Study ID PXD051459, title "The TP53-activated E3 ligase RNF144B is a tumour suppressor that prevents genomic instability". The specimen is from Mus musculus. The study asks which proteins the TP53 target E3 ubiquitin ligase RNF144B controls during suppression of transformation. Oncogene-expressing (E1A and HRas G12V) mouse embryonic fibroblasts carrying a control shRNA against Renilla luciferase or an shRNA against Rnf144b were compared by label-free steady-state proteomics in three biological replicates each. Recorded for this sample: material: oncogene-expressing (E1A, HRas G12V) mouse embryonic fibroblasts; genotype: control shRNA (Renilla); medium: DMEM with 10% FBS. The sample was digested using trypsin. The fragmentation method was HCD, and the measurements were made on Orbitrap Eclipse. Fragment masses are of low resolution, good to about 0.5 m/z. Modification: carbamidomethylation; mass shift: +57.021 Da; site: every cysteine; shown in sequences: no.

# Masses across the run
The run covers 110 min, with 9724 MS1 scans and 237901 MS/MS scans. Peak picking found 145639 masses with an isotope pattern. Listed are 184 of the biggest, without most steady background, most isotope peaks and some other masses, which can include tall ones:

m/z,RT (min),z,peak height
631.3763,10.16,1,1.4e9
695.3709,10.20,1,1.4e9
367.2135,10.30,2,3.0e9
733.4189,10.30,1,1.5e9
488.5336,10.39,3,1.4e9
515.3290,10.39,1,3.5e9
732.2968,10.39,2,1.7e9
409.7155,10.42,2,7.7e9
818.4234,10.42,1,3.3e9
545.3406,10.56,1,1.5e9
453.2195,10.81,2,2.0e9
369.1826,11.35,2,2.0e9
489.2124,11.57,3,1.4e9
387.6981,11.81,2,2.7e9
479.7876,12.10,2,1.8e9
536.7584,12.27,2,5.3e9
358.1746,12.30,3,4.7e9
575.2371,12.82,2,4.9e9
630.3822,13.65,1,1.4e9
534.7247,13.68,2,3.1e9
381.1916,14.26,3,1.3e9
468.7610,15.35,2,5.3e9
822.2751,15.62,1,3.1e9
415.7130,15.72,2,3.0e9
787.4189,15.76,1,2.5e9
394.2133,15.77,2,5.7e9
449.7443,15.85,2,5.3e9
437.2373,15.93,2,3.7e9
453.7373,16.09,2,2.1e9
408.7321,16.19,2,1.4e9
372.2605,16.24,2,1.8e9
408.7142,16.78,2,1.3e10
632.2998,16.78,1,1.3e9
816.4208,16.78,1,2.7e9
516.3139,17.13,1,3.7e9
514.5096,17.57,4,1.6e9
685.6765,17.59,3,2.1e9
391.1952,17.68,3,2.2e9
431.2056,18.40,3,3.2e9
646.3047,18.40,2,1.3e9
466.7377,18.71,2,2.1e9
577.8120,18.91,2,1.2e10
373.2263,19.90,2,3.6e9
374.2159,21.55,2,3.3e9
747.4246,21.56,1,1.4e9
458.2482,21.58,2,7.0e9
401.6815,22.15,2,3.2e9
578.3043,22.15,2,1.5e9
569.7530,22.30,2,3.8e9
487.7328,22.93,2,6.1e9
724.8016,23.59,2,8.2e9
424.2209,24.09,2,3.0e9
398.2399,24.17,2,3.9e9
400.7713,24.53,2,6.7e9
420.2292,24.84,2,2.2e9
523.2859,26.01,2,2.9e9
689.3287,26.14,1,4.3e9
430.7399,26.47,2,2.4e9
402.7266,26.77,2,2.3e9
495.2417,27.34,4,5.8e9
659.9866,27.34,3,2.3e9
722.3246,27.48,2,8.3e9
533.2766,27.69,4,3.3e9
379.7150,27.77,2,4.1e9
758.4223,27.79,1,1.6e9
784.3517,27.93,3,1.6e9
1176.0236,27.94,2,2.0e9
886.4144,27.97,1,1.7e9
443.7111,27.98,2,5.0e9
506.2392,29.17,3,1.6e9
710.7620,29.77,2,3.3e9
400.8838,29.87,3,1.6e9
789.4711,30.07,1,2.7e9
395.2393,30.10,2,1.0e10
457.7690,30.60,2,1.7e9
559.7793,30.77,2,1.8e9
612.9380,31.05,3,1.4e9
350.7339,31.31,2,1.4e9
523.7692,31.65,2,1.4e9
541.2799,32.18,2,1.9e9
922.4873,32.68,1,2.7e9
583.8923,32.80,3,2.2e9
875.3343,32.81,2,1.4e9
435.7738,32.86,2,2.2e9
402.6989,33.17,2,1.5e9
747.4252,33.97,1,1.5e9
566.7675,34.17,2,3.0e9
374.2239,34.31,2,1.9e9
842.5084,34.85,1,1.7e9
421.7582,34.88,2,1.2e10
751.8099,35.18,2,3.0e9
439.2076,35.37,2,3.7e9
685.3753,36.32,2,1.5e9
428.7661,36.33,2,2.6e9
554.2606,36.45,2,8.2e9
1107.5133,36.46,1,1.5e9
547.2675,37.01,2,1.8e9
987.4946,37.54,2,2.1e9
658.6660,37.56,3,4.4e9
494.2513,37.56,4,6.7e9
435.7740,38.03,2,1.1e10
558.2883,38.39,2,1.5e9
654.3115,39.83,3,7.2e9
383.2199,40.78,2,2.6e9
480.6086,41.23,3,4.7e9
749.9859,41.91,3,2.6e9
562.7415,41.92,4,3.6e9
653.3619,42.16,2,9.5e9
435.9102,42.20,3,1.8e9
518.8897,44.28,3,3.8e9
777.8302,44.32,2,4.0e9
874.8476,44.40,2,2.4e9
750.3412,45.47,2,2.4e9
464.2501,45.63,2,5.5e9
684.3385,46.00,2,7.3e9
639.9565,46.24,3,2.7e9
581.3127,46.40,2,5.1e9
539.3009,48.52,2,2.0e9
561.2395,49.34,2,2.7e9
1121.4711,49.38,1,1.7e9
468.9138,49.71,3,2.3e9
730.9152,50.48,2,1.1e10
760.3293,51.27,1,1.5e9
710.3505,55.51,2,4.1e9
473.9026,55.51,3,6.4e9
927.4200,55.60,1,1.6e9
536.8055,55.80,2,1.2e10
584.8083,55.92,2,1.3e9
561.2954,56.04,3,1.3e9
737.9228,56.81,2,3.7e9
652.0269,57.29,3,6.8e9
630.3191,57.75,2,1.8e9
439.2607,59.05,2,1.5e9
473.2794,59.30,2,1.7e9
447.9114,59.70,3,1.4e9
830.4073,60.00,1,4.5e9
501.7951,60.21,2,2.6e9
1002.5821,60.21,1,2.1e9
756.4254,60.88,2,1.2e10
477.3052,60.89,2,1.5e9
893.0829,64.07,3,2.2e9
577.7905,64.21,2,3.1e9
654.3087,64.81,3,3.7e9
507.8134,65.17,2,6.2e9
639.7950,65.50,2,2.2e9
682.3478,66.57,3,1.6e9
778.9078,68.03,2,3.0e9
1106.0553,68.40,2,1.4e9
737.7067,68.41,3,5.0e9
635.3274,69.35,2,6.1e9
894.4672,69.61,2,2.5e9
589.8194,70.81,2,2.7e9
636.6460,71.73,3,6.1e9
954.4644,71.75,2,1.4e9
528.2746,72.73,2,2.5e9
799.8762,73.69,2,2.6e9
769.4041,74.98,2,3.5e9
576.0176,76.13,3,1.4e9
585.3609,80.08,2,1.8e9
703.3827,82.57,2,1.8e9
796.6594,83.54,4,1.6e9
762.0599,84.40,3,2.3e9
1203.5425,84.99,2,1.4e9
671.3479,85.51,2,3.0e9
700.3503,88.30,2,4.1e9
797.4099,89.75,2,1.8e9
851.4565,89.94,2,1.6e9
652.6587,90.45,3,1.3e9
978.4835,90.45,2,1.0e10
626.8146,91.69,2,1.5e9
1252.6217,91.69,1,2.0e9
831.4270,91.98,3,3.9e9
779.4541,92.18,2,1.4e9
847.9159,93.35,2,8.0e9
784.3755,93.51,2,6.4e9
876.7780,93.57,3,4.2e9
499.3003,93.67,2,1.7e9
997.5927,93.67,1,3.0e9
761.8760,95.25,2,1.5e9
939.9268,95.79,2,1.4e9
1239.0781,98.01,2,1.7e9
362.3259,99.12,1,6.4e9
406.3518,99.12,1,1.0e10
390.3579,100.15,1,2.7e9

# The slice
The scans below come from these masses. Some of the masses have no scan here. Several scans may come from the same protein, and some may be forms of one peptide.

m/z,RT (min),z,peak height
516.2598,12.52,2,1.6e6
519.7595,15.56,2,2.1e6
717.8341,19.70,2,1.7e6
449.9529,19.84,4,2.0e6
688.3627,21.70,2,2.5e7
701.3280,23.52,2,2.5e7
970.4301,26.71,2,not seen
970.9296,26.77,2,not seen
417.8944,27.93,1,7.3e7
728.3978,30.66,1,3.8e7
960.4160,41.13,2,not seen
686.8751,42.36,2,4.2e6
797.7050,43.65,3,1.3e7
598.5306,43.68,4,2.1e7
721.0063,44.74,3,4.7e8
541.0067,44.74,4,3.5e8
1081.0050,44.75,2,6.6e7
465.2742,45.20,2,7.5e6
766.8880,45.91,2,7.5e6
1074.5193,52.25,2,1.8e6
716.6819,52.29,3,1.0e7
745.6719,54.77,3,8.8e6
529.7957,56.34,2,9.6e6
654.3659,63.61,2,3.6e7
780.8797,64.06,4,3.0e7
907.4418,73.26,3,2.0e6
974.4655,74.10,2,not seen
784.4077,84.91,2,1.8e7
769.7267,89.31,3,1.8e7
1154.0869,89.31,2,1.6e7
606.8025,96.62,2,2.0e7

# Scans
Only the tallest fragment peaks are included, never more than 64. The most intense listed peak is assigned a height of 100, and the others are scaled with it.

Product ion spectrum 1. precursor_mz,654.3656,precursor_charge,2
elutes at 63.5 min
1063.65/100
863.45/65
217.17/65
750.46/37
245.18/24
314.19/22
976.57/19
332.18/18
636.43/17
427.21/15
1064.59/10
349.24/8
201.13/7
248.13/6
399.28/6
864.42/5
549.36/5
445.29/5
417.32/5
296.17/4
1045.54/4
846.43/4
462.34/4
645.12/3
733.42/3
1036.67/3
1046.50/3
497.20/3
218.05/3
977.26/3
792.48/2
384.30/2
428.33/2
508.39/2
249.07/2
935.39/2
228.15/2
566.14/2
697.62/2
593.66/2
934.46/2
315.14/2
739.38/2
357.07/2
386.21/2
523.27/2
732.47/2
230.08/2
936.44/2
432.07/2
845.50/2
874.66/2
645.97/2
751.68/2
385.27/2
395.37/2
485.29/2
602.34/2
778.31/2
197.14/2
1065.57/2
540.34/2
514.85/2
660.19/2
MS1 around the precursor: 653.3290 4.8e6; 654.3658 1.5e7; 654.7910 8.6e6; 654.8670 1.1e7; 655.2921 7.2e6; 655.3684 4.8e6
Assignments: 248.13 -> y(2); 349.24 -> y(3); 462.34 -> y(4); 549.36 -> y(5); 636.43 -> y(6); 750.46 -> y(7); 863.45 -> y(8); 976.57 -> y(9); 1063.65 -> y(10); 245.18 -> b(2); 332.18 -> b(3); 846.43 -> b(8); 732.47 -> y(7)-H2O; 733.42 -> y(7)-NH3; 1045.54 -> y(10)-H2O; 228.15 -> b(2)-NH3; 314.19 -> b(3)-H2O; 427.21 -> b(4)-H2O; 540.34 -> b(5)-H2O; 217.17 -> a(2); 417.32 -> a(4); 428.33 -> b(4)-H2O M+1; 864.42 -> y(8) M+1; 1046.50 -> y(10)-H2O M+1; 1064.59 -> y(10) M+1
Ranking:
#1 MLSIINSSITTK, 99%

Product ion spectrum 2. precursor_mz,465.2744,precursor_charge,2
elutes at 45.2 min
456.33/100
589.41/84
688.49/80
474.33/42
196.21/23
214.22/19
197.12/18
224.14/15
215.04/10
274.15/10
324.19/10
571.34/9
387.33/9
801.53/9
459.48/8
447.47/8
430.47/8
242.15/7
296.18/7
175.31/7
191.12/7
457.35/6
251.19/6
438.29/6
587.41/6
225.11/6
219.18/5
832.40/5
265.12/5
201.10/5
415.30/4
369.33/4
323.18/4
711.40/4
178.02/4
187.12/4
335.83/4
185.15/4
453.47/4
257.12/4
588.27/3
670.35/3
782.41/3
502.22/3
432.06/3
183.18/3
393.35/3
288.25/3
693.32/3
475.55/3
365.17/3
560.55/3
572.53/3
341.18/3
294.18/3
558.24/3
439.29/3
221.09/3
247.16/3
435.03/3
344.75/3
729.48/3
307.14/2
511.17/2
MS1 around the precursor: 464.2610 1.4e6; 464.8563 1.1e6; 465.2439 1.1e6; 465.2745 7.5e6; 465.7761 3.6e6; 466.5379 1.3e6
Assignments: 175.31 -> y(1); 274.15 -> y(2); 387.33 -> y(3); 474.33 -> y(4); 589.41 -> y(5); 688.49 -> y(6); 801.53 -> y(7); 242.15 -> b(2); 341.18 -> b(3); 369.33 -> y(3)-H2O; 571.34 -> y(5)-H2O; 224.14 -> b(2)-H2O; 323.18 -> b(3)-H2O; 324.19 -> b(3)-NH3; 438.29 -> b(4)-H2O; 214.22 -> a(2); 572.53 -> y(5)-H2O M+1
Ranking:
#1 QLVDSIVR, 99%

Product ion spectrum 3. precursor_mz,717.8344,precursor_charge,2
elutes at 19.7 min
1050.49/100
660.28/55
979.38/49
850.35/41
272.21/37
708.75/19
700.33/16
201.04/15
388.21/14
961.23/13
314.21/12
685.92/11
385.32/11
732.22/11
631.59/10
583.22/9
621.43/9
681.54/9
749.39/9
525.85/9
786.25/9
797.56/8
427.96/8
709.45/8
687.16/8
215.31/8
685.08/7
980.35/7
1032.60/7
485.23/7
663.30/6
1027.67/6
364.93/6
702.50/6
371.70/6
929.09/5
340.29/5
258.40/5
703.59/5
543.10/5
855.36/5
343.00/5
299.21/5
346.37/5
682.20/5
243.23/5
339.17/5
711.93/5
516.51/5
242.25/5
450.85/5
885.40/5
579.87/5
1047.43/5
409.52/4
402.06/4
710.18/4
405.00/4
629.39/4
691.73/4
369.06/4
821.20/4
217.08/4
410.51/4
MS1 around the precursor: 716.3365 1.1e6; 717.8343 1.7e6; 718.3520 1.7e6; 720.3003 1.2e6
Assignments: 621.43 -> y(5); 749.39 -> y(6); 850.35 -> y(7); 979.38 -> y(8); 1050.49 -> y(9); 525.85 -> y(9) 2+; 272.21 -> b(3); 385.32 -> b(4); 388.21 -> y(3)-NH3; 732.22 -> y(6)-NH3; 1032.60 -> y(9)-H2O; 708.75 -> precursor-H2O 2+; 980.35 -> y(8) M+1
Ranking:
#1 AAELAETQSEEEK, 99%

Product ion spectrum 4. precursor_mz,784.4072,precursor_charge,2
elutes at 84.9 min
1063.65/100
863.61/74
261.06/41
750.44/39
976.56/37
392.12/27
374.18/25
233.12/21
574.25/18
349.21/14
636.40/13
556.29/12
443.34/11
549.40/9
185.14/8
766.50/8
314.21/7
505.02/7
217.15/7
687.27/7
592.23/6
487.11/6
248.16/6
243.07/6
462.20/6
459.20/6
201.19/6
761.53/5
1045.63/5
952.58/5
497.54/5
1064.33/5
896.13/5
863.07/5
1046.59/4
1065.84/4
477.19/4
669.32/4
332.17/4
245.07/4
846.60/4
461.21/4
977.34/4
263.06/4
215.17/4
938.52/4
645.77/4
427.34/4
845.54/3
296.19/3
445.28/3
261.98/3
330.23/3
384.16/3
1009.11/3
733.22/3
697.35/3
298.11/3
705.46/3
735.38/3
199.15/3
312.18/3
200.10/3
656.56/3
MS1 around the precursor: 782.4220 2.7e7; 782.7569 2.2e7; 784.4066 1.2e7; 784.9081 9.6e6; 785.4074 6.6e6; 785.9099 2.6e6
Relative to scan 1, this peptide measures about 260.08 Da heavier. Recurring here: that scan's y(3), y(4), y(5), y(6), y(7), y(8), y(9) and y(10). Shifted by that mass: scan 1's b(3) to 592.23 (b(5) here).
Assignments: 248.16 -> y(2); 349.21 -> y(3); 462.20 -> y(4); 549.40 -> y(5); 636.40 -> y(6); 750.44 -> y(7); 863.61 -> y(8); 976.56 -> y(9); 1063.65 -> y(10); 261.06 -> b(2); 392.12 -> b(3); 592.23 -> b(5); 705.46 -> b(6); 332.17 -> y(3)-NH3; 445.28 -> y(4)-NH3; 845.54 -> y(8)-H2O; 1045.63 -> y(10)-H2O; 243.07 -> b(2)-H2O; 374.18 -> b(3)-H2O; 487.11 -> b(4)-H2O; 574.25 -> b(5)-H2O; 687.27 -> b(6)-H2O; 233.12 -> a(2); 477.19 -> a(4)
Ranking:
#1 EMMLSIINSSITTK, 99%

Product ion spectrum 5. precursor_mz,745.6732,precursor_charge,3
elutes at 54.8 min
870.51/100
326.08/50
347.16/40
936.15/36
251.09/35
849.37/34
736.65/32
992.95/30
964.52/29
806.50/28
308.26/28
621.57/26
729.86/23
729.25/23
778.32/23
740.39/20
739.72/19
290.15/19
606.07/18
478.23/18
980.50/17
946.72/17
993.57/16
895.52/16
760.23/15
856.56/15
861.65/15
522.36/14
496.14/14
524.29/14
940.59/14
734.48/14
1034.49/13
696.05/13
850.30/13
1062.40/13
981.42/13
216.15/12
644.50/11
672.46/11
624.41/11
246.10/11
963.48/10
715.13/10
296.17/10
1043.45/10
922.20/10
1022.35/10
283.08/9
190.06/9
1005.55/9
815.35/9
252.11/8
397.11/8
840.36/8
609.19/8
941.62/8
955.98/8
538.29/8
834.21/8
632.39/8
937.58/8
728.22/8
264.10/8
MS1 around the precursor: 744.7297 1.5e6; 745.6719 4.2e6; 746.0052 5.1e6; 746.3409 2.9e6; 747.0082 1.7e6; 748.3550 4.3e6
Assignments: 251.09 -> y(2); 308.26 -> y(3); 496.14 -> y(5); 778.32 -> y(8); 326.08 -> b(3); 522.36 -> b(5); 734.48 -> b(7); 849.37 -> b(8); 980.50 -> b(9); 672.46 -> b(12) 2+; 729.25 -> b(13) 2+; 806.50 -> b(15) 2+; 538.29 -> b(15) 3+; 870.51 -> b(16) 2+; 936.15 -> b(17) 2+; 964.52 -> b(18) 2+; 992.95 -> b(19) 2+; 1043.45 -> b(20) 2+; 290.15 -> y(3)-H2O; 347.16 -> y(4)-H2O; 478.23 -> y(5)-H2O; 760.23 -> y(8)-H2O; 624.41 -> y(6) or b(17) 3+; 739.72 -> precursor-H2O 3+; 850.30 -> b(8) M+1; 981.42 -> b(9) M+1
Ranking:
#1 TSHPVVIDMPEHNPGQMGGTM, 99%

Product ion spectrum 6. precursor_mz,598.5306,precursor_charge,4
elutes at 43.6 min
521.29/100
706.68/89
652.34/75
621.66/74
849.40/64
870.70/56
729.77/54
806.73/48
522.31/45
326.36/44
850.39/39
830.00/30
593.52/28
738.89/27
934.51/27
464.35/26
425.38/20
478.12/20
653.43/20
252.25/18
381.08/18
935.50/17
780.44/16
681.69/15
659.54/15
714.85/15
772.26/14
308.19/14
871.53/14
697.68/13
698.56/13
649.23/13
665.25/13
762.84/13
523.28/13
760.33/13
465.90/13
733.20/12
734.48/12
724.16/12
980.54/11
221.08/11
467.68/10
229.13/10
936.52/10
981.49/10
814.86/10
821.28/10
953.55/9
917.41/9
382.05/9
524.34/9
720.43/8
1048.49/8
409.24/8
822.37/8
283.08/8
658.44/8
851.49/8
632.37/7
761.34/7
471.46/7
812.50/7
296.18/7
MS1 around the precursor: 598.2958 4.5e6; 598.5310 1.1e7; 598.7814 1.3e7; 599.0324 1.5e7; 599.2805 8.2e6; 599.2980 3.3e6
Relative to scan 5, the neutral mass is about 156.10 Da heavier. Recurring here: that scan's b(3), b(7), b(8), b(9), b(15) 2+ and b(16) 2+. Shifted by that mass: scan 5's y(3) to 464.35 (y(4) here), y(5) to 652.34 (y(6) here), y(8) to 934.51 (y(9) here).
Assignments: 464.35 -> y(4); 521.29 -> y(5); 652.34 -> y(6); 780.44 -> y(7); 934.51 -> y(9); 1048.49 -> y(10); 593.52 -> y(11) 2+; 706.68 -> y(13) 2+; 471.46 -> y(13) 3+; 772.26 -> y(14) 2+; 326.36 -> b(3); 734.48 -> b(7); 849.40 -> b(8); 425.38 -> b(8) 2+; 980.54 -> b(9); 729.77 -> b(13) 2+; 806.73 -> b(15) 2+; 870.70 -> b(16) 2+; 308.19 -> b(3)-H2O; 720.43 -> b(13)-H2O 2+; 653.43 -> y(6) M+1; 850.39 -> b(8) M+1
Ranking:
#1 TSHPVVIDMPEHNPGQMGGTMR, 99%

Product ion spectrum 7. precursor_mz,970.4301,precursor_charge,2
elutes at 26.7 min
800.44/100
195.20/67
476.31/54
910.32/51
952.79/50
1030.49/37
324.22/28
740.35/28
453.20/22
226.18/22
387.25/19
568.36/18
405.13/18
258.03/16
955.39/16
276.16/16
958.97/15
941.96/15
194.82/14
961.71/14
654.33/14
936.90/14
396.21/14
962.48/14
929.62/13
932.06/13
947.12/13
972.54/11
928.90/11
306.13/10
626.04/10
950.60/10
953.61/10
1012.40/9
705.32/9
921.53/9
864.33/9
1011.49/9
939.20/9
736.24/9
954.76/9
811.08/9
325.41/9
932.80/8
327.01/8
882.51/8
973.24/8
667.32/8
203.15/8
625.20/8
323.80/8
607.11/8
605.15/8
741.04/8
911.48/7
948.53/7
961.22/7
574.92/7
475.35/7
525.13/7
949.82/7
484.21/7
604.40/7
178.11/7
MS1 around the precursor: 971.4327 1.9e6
Assignments: 276.16 -> y(2); 405.13 -> y(3); 476.31 -> y(4); 800.44 -> y(7); 929.62 -> y(8); 1030.49 -> y(9); 941.96 -> y(17) 2+; 195.20 -> b(2); 324.22 -> b(3); 453.20 -> b(4); 568.36 -> b(5); 625.20 -> b(6); 740.35 -> b(7); 811.08 -> b(8); 910.32 -> b(9); 1011.49 -> b(10); 387.25 -> y(3)-H2O; 178.11 -> b(2)-NH3; 306.13 -> b(3)-H2O; 607.11 -> b(6)-H2O; 961.71 -> precursor-H2O 2+
Ranking:
#1 GHEEN[Deamidated]GDAVTEPQVAEEK, 98%

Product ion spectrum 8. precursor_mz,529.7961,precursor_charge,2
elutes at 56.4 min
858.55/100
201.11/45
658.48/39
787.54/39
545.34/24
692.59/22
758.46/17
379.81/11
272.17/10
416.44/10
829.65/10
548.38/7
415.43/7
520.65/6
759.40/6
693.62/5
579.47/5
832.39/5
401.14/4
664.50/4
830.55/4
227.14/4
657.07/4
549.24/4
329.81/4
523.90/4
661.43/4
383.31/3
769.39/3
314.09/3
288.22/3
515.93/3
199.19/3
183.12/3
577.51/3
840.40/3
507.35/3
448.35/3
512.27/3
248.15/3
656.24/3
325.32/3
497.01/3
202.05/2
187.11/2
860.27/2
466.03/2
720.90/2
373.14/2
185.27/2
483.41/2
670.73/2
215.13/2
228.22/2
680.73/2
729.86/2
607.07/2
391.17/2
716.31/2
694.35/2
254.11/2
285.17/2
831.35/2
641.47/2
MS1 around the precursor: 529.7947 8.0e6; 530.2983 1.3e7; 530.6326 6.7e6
Assignments: 288.22 -> y(2); 416.44 -> y(3); 545.34 -> y(4); 658.48 -> y(5); 787.54 -> y(6); 858.55 -> y(7); 201.11 -> b(2); 272.17 -> b(3); 401.14 -> b(4); 769.39 -> y(6)-H2O; 183.12 -> b(2)-H2O; 254.11 -> b(3)-H2O; 383.31 -> b(4)-H2O
Ranking:
#1 SLAELEQLR, 99%

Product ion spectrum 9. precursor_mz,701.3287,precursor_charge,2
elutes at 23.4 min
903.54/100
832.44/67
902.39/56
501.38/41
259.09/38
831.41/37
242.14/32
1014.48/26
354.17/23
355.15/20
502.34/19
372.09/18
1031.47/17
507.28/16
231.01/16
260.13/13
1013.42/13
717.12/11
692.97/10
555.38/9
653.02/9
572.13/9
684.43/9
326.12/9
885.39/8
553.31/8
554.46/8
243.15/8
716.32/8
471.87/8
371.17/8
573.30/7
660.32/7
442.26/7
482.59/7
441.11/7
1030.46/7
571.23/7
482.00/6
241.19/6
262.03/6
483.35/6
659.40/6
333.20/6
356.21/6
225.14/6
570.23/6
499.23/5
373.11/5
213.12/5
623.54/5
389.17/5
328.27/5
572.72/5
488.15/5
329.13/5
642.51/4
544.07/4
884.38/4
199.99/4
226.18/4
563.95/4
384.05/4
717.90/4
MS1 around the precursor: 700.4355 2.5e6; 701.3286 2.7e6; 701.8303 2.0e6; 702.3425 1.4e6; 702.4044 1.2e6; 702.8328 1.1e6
Assignments: 499.23 -> y(6); 570.23 -> y(7); 884.38 -> y(11); 1013.42 -> y(12); 231.01 -> b(2); 389.17 -> b(4); 660.32 -> b(7); 832.44 -> b(9); 903.54 -> b(10); 242.14 -> y(3)-H2O; 553.31 -> y(7)-NH3; 213.12 -> b(2)-H2O; 371.17 -> b(4)-H2O; 571.23 -> b(6)-H2O; 885.39 -> b(10)-H2O
Ranking:
#1 ETASEAADGAAPAAGL, 65%
#2 other, 35%

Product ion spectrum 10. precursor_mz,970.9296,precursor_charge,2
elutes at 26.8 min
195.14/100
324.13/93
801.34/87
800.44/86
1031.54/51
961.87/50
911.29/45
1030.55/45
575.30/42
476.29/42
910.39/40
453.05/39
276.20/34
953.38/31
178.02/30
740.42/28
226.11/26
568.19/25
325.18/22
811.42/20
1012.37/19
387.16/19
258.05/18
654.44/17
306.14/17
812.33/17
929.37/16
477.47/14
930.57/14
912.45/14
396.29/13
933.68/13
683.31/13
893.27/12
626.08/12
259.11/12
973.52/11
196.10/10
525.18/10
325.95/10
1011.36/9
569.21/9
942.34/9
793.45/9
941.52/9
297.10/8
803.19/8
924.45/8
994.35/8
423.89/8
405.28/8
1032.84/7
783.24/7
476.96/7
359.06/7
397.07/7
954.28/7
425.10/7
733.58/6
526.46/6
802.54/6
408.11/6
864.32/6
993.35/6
Assignments: 276.20 -> y(2); 405.28 -> y(3); 476.29 -> y(4); 575.30 -> y(5); 800.44 -> y(7); 929.37 -> y(8); 1030.55 -> y(9); 195.14 -> b(2); 324.13 -> b(3); 568.19 -> b(5); 740.42 -> b(7); 811.42 -> b(8); 910.39 -> b(9); 1011.36 -> b(10); 683.31 -> b(13) 2+; 387.16 -> y(3)-H2O; 306.14 -> b(3)-H2O; 793.45 -> b(8)-H2O; 893.27 -> b(9)-NH3; 993.35 -> b(10)-H2O; 994.35 -> b(10)-NH3; 783.24 -> a(8); 961.87 -> precursor-H2O 2+; 569.21 -> b(5) M+1
Ranking:
#1 GHEEN[Deamidated]GDAVTEPQVAEEK as its M+1 isotope, 90%

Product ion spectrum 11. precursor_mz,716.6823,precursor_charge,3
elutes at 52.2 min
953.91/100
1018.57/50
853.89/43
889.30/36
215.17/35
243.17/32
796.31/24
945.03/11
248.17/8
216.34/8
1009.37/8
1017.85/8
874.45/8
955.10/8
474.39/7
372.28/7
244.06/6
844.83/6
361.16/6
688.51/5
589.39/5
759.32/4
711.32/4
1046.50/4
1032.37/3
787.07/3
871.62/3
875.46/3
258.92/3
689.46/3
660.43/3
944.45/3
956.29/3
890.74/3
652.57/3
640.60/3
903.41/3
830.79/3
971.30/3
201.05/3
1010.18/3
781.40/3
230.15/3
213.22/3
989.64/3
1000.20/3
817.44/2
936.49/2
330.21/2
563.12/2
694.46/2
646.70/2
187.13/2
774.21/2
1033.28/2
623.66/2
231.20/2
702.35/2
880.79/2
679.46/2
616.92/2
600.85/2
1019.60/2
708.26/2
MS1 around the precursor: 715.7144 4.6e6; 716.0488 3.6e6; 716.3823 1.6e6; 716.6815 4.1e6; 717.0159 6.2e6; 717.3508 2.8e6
Assignments: 248.17 -> y(2); 361.16 -> y(3); 474.39 -> y(4); 589.39 -> y(5); 688.51 -> y(6); 817.44 -> y(7); 874.45 -> y(8); 989.64 -> y(9); 1046.50 -> y(10); 796.31 -> y(15) 2+; 853.89 -> y(16) 2+; 889.30 -> y(17) 2+; 953.91 -> y(18) 2+; 243.17 -> b(2); 372.28 -> b(3); 230.15 -> y(2)-H2O; 215.17 -> a(2); 875.46 -> y(8) M+1
Ranking:
#1 IEEAN[Deamidated]GRETTGDGEVDLLTK, 90%

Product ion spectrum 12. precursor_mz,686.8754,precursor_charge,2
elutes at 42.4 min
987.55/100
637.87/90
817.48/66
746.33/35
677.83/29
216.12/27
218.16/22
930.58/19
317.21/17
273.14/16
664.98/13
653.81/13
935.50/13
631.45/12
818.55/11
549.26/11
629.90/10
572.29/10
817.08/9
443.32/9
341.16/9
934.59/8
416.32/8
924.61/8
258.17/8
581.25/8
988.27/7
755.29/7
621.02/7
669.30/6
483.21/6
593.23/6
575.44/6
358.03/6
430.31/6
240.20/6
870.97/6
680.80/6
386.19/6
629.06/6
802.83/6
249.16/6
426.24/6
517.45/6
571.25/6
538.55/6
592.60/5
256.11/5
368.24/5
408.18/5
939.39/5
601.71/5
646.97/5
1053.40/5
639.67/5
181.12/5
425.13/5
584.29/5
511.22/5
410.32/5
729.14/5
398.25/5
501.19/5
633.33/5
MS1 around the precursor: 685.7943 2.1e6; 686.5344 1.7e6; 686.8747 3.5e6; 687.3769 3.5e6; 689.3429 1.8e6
Assignments: 218.16 -> y(2); 317.21 -> y(3); 416.32 -> y(4); 517.45 -> y(5); 631.45 -> y(6); 746.33 -> y(7); 817.48 -> y(8); 930.58 -> y(9); 987.55 -> y(10); 258.17 -> b(3); 386.19 -> b(4); 443.32 -> b(5); 398.25 -> y(4)-H2O; 240.20 -> b(3)-H2O; 368.24 -> b(4)-H2O; 426.24 -> b(5)-NH3; 939.39 -> b(10)-H2O; 677.83 -> precursor-H2O 2+; 818.55 -> y(8) M+1
Ranking:
#1 GISQGLADNTVVAK, 99%

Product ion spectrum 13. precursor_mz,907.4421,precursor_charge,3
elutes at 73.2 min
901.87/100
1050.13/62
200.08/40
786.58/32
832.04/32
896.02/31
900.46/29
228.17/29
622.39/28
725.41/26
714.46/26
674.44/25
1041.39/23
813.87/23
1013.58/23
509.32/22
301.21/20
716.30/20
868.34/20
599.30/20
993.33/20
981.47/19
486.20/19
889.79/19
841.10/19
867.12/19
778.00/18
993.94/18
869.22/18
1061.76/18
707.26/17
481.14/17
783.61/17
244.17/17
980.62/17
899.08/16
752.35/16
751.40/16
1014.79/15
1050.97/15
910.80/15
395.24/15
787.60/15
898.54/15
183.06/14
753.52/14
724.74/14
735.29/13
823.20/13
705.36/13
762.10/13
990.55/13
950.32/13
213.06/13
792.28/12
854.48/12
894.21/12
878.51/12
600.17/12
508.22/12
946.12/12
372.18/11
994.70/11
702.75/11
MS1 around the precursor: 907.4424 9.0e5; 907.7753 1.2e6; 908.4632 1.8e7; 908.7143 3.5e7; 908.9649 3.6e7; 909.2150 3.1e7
Assignments: 244.17 -> y(2); 301.21 -> y(3); 486.20 -> y(5); 599.30 -> y(6); 714.46 -> y(7); 900.46 -> y(8); 1013.58 -> y(9); 950.32 -> y(17) 2+; 1050.13 -> y(19) 2+; 832.04 -> y(23) 3+; 228.17 -> b(2); 509.32 -> b(5); 622.39 -> b(6); 980.62 -> b(10); 674.44 -> b(13) 2+; 854.48 -> b(16) 2+; 1061.76 -> b(19) 2+; 200.08 -> a(2); 372.18 -> b(4) or y(4)
Ranking:
#1 NLSGHLLSASDDHTVCLWDINAGPK, 99%

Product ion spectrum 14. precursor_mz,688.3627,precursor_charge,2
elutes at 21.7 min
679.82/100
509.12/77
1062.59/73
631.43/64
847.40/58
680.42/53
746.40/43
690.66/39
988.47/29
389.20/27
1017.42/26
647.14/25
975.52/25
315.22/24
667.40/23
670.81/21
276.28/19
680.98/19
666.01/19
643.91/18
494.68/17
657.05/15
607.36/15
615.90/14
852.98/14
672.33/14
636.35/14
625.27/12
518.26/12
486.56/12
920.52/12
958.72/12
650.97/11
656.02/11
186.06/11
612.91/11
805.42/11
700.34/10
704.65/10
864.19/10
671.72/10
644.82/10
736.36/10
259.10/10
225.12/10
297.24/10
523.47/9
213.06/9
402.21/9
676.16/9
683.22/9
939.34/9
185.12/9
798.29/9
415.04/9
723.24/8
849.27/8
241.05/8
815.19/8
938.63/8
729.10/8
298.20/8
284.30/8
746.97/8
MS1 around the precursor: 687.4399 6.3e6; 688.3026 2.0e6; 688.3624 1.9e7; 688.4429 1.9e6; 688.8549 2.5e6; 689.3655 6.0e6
Assignments: 276.28 -> y(2); 389.20 -> y(3); 518.26 -> y(4); 186.06 -> b(2); 315.22 -> b(3); 402.21 -> b(4); 259.10 -> y(2)-NH3; 297.24 -> b(3)-H2O; 631.43 -> y(5) or b(6); 679.82 -> precursor-H2O 2+
Ranking:
#1 KGESQTNIEITR, 99%

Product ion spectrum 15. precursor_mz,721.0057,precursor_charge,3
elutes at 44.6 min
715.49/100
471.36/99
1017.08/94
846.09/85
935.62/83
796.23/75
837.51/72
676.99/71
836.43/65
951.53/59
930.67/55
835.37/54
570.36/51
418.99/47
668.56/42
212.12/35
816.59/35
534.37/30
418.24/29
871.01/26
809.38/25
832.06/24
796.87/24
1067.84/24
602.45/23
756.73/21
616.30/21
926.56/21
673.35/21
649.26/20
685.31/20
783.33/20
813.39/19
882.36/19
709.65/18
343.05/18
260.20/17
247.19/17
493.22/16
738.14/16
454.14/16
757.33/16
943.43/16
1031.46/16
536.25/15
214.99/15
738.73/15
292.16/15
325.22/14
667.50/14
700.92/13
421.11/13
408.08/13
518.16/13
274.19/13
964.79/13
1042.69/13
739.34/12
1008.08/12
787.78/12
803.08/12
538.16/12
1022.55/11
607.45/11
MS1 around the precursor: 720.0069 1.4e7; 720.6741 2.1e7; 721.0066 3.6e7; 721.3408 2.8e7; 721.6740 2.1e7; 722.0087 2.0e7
Assignments: 260.20 -> y(2); 471.36 -> y(4); 570.36 -> y(5); 685.31 -> y(6); 816.59 -> y(7); 930.67 -> y(8); 534.37 -> y(9) 2+; 676.99 -> y(12) 2+; 757.33 -> y(13) 2+; 813.39 -> y(14) 2+; 871.01 -> y(15) 2+; 935.62 -> y(16) 2+; 1017.08 -> y(17) 2+; 292.16 -> b(2); 421.11 -> b(3); 536.25 -> b(4); 649.26 -> b(5); 325.22 -> b(5) 2+; 809.38 -> b(6); 616.30 -> b(10) 2+; 673.35 -> b(11) 2+; 493.22 -> b(12) 3+; 796.23 -> b(13) 2+; 846.09 -> b(14) 2+; 951.53 -> b(16) 2+; 667.50 -> y(6)-H2O; 274.19 -> b(2)-H2O; 1008.08 -> b(17) 2+ or y(17)-H2O 2+; 715.49 -> precursor-H2O 3+
Ranking:
#1 KYEDICPSTHNMDVPNIK, 99%

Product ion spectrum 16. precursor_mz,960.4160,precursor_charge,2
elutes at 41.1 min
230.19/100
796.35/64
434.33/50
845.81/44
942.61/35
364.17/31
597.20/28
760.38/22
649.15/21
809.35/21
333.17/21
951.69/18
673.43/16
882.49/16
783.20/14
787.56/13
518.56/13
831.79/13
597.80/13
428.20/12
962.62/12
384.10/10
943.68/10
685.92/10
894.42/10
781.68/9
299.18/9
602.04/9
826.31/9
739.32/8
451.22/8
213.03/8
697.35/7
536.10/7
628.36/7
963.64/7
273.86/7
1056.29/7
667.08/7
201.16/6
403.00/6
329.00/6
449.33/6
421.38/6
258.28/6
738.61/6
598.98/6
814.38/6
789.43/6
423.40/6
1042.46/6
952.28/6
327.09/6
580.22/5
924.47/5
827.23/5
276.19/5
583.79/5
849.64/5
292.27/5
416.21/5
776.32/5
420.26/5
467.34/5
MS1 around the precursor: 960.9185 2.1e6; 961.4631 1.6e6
Relative to scan 15, this peptide measures about 241.18 Da lighter. Shared peaks include scan 15's b(2), b(3), b(4), b(5), b(6), b(11) 2+, b(13) 2+ and b(14) 2+. Shifted by that mass: that scan's y(4) to 230.19 (y(2) here), y(5) to 329.00 (y(3) here).
Assignments: 230.19 -> y(2); 329.00 -> y(3); 826.31 -> y(7); 292.27 -> b(2); 421.38 -> b(3); 536.10 -> b(4); 649.15 -> b(5); 809.35 -> b(6); 673.43 -> b(11) 2+; 796.35 -> b(13) 2+; 845.81 -> b(14) 2+; 894.42 -> b(15) 2+; 213.03 -> y(2)-NH3; 951.69 -> precursor-H2O 2+; 827.23 -> y(7) M+1
Ranking:
#1 KYEDICPSTHNMDVPN, 99%

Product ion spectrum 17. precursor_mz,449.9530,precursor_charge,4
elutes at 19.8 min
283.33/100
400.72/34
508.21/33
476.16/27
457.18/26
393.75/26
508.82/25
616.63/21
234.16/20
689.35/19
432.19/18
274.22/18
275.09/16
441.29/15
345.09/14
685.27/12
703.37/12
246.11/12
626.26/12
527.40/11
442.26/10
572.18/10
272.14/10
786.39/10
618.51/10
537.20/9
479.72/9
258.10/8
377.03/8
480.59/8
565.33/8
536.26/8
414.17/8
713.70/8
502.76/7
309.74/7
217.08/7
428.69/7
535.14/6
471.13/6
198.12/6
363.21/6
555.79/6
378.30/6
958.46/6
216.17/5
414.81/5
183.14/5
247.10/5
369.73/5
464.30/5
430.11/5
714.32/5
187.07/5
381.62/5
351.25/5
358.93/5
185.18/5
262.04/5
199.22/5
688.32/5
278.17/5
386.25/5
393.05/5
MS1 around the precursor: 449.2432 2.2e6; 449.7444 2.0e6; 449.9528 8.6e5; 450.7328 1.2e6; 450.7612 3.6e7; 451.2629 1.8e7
Assignments: 272.14 -> y(2); 565.33 -> y(4); 283.33 -> y(4) 2+; 958.46 -> y(7); 479.72 -> y(7) 2+; 536.26 -> y(8) 2+; 476.16 -> y(11) 3+; 508.21 -> y(12) 3+; 527.40 -> y(8)-H2O 2+; 258.10 -> b(2)-NH3; 457.18 -> y(10) 3+ or b(11) 3+; 616.63 -> y(9) 2+ or b(10) 2+; 685.27 -> b(11) 2+ or y(10) 2+
Ranking:
#1 NCPGHCLMFDHRPR, 99%

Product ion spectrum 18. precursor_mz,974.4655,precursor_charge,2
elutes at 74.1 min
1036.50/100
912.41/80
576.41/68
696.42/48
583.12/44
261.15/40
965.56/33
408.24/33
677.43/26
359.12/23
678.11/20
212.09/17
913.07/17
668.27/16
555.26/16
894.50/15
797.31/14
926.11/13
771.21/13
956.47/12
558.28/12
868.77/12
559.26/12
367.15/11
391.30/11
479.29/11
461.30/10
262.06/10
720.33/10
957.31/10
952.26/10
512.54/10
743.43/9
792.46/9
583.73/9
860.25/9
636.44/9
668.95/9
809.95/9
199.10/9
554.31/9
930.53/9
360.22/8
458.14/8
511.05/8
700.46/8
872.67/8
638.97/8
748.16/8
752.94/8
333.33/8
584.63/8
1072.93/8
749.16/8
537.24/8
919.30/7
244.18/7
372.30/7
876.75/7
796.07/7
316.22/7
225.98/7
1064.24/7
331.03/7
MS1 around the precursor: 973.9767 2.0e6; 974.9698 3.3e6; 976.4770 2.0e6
Assignments: 261.15 -> y(2); 408.24 -> y(3); 479.29 -> y(4); 677.43 -> y(6); 792.46 -> y(7); 1036.50 -> y(9); 926.11 -> y(16) 2+; 212.09 -> b(2); 359.12 -> b(3); 583.12 -> b(5); 696.42 -> b(6); 797.31 -> b(7); 912.41 -> b(8); 636.44 -> b(11) 2+; 244.18 -> y(2)-NH3; 558.28 -> y(5)-H2O; 894.50 -> b(8)-H2O; 331.03 -> a(3); 555.26 -> a(5); 668.27 -> a(6); 461.30 -> y(4)-H2O or y(8)-H2O 2+; 576.41 -> y(5) or y(10) 2+; 965.56 -> precursor-H2O 2+
Ranking:
#1 PNFSHLTDPFDTPAFNK, 99%

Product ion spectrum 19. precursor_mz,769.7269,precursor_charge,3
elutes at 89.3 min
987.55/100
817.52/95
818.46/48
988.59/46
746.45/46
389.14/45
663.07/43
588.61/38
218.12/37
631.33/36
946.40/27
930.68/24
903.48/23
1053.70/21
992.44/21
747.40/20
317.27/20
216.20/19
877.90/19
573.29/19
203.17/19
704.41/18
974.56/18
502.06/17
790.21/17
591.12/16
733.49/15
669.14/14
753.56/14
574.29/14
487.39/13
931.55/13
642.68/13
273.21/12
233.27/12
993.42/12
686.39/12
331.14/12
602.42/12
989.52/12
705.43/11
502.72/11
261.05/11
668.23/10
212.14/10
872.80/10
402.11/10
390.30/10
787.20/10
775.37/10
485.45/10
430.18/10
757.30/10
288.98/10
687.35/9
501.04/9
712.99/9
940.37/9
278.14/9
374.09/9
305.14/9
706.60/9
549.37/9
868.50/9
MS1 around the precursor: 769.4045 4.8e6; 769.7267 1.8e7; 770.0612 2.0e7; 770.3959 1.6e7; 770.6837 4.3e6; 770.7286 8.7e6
Relative to scan 12, the neutral mass is about 934.42 Da heavier. Shared peaks include scan 12's y(2), y(3), y(6), y(7), y(8), y(9) and y(10).
Assignments: 218.12 -> y(2); 317.27 -> y(3); 631.33 -> y(6); 746.45 -> y(7); 817.52 -> y(8); 930.68 -> y(9); 987.55 -> y(10); 203.17 -> b(2); 704.41 -> b(6); 775.37 -> b(7); 992.44 -> b(9); 946.40 -> b(18) 2+; 573.29 -> b(5)-H2O; 686.39 -> b(6)-H2O; 747.40 -> y(7) M+1; 818.46 -> y(8) M+1; 931.55 -> y(9) M+1; 988.59 -> y(10) M+1; 993.42 -> b(9) M+1
Ranking:
#1 TTPYQIACGISQGLADNTVVAK, 99%

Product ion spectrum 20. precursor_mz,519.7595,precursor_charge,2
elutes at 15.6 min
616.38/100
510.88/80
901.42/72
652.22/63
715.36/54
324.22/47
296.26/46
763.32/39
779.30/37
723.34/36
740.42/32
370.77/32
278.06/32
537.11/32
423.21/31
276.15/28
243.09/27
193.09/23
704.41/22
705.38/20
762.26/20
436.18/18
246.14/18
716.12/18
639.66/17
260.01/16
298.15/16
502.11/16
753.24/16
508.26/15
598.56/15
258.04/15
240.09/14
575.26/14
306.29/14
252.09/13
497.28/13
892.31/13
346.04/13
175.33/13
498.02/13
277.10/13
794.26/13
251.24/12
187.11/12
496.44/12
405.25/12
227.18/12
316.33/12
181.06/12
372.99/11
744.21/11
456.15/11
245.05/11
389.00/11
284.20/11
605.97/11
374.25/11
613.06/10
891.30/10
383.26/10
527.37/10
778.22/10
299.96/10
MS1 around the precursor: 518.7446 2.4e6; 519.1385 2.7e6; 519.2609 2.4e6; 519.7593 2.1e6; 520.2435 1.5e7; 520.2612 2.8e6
Assignments: -
Ranking: unassigned

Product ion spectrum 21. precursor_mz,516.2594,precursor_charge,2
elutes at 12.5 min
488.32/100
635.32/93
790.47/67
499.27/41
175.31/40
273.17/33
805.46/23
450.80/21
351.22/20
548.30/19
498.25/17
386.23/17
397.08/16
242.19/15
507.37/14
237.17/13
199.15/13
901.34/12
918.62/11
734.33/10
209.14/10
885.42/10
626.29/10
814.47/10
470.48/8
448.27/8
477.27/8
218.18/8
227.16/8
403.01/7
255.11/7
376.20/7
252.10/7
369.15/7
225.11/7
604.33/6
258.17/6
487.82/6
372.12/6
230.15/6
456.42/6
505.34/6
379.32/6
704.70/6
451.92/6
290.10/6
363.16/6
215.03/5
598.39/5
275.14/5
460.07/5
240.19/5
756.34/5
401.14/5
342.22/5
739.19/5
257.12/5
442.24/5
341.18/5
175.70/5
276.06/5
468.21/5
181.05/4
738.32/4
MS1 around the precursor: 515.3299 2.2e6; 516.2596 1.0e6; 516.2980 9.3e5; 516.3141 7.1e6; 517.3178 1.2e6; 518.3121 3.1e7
Assignments: 175.31 -> y(1); 363.16 -> y(3); 477.27 -> y(4); 548.30 -> y(5); 635.32 -> y(6); 734.33 -> y(7); 805.46 -> y(8); 227.16 -> b(2); 397.08 -> b(4); 756.34 -> b(8); 258.17 -> y(2)-H2O; 885.42 -> y(9)-NH3; 209.14 -> b(2)-H2O; 379.32 -> b(4)-H2O; 738.32 -> b(8)-H2O; 199.15 -> a(2); 369.15 -> a(4); 507.37 -> precursor-H2O 2+
Ranking:
#1 EPAVSANSTR, 99%

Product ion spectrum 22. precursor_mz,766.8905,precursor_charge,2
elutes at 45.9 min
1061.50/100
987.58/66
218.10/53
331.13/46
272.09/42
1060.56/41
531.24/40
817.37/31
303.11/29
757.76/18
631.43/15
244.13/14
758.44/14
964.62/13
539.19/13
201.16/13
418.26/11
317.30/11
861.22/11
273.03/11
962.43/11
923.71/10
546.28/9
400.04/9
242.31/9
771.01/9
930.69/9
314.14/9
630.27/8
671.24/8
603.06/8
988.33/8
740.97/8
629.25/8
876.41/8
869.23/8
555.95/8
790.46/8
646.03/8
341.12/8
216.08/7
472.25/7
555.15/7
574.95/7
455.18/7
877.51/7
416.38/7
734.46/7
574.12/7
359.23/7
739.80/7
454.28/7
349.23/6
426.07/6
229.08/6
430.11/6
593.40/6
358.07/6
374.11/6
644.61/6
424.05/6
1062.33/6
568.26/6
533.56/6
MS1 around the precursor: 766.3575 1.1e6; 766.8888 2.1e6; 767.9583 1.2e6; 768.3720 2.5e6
Against scan 12, this peptide measures about 160.03 Da heavier. Shared peaks include that scan's y(3), y(4), y(6), y(8), y(9) and y(10). Shifted by that mass: that scan's b(3) to 418.26 (b(4) here), b(4) to 546.28 (b(5) here).
Assignments: 317.30 -> y(3); 416.38 -> y(4); 631.43 -> y(6); 817.37 -> y(8); 930.69 -> y(9); 987.58 -> y(10); 331.13 -> b(3); 418.26 -> b(4); 546.28 -> b(5); 201.16 -> y(2)-NH3; 314.14 -> b(3)-NH3; 303.11 -> a(3); 218.10 -> b(2) or y(2); 757.76 -> precursor-H2O 2+
Ranking:
#1 CGISQGLADNTVVAK, 99%

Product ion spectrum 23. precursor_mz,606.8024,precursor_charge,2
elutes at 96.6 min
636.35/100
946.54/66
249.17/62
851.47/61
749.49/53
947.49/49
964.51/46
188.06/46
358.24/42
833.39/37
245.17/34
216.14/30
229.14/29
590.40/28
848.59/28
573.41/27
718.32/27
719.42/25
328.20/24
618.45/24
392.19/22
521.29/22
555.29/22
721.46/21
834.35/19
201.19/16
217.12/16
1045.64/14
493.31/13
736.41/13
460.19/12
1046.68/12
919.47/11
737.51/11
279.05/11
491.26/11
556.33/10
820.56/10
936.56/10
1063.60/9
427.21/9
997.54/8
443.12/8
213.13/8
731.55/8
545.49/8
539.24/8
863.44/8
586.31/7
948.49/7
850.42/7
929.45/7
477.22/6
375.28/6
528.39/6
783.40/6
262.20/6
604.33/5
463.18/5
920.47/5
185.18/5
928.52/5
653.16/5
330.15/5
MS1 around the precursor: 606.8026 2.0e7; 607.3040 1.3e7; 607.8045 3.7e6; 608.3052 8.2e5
Assignments: 249.17 -> y(2); 477.22 -> y(4); 997.54 -> y(8); 216.14 -> b(2); 460.19 -> b(4); 573.41 -> b(5); 736.41 -> b(6); 851.47 -> b(7); 964.51 -> b(8); 1063.60 -> b(9); 555.29 -> b(5)-H2O; 718.32 -> b(6)-H2O; 833.39 -> b(7)-H2O; 946.54 -> b(8)-H2O; 1045.64 -> b(9)-H2O; 188.06 -> a(2); 936.56 -> a(8); 947.49 -> b(8)-H2O M+1
Ranking:
#1 NTPFLYDLVM, 99%

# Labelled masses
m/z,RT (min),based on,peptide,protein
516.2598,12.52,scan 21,EPAVSANSTR,Wdhd1
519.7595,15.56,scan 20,unknown,-
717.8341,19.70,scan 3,AAELAETQSEEEK,Wdhd1
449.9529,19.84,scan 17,NCPGHCLMFDHRPR,Tars1
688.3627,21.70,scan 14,KGESQTNIEITR,a variant or close relative of Cct3
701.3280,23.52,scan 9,ETASEAADGAAPAAGL (uncertain),"Tpr, if the peptide is right"
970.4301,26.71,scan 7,GHEEN[Deamidated]GDAVTEPQVAEEK,Abcf2
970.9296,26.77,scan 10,GHEEN[Deamidated]GDAVTEPQVAEEK as its M+1 isotope,Abcf2
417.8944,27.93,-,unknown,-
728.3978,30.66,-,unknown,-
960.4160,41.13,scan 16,KYEDICPSTHNMDVPN,Eif5a (or a close relative)
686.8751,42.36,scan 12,GISQGLADNTVVAK,Tars1
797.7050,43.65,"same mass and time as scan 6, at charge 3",TSHPVVIDMPEHNPGQMGGTMR,Ctps1
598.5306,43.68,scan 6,TSHPVVIDMPEHNPGQMGGTMR,Ctps1
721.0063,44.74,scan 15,KYEDICPSTHNMDVPNIK,Eif5a (or a close relative)
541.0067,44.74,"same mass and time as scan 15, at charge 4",KYEDICPSTHNMDVPNIK,Eif5a (or a close relative)
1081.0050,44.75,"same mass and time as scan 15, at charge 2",KYEDICPSTHNMDVPNIK,Eif5a (or a close relative)
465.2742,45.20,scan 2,QLVDSIVR,Tpr
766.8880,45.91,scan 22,CGISQGLADNTVVAK,Tars1
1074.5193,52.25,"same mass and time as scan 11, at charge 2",IEEAN[Deamidated]GRETTGDGEVDLLTK,Abcf2
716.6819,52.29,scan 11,IEEAN[Deamidated]GRETTGDGEVDLLTK,Abcf2
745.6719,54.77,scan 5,TSHPVVIDMPEHNPGQMGGTM,Ctps1
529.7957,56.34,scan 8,SLAELEQLR,Tpr
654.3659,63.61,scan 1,MLSIINSSITTK,Cct3
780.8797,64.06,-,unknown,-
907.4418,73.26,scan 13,NLSGHLLSASDDHTVCLWDINAGPK,Rbbp7
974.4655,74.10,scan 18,PNFSHLTDPFDTPAFNK,Nrdc
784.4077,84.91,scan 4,EMMLSIINSSITTK,Cct3
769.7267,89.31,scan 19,TTPYQIACGISQGLADNTVVAK,Tars1
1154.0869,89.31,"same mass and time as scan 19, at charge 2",TTPYQIACGISQGLADNTVVAK,Tars1
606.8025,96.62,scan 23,NTPFLYDLVM,Rbbp7 (or a close relative)

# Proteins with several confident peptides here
- Scans 1, 4 and 14: 3 peptides of T-complex protein 1 subunit gamma (Cct3, P80318) or of its close relatives.
- Scans 2 and 8: 2 peptides of Nucleoprotein TPR (Tpr, F6ZDS4). These scans cover residues 660-668 and 676-683 of its 2431 residues. Scan 9 may belong here too.
- Scans 3 and 21: 2 peptides of WD repeat and HMG-box DNA-binding protein 1 (Wdhd1, P59328). These scans cover residues 813-825 and 913-922 of its 1117 residues.
- Scans 5 and 6: 2 peptides of CTP synthase 1 (Ctps1, P70698). These scans cover residues 428-449 of its 591 residues.
- Scans 7, 10 and 11: 2 peptides of ATP-binding cassette sub-family F member 2 (Abcf2, Q99LE6). These scans cover residues 26-63 of its 628 residues.
- Scans 12, 17, 19 and 22: 4 peptides of Threonine--tRNA ligase 1, cytoplasmic (Tars1, Q9D0R2). These scans cover residues 99-120 and 411-424 of its 722 residues.
- Scans 13 and 23: 2 peptides of Histone-binding protein RBBP7 (Rbbp7, Q60973). These scans cover residues 26-35 and 187-211 of its 425 residues. 1 of the peptides could also come from a close relative.
- Scans 15 and 16: 2 peptides of Eukaryotic translation initiation factor 5A-1 (Eif5a, P63242). These scans cover residues 68-85 of its 154 residues. Each could also come from a close relative.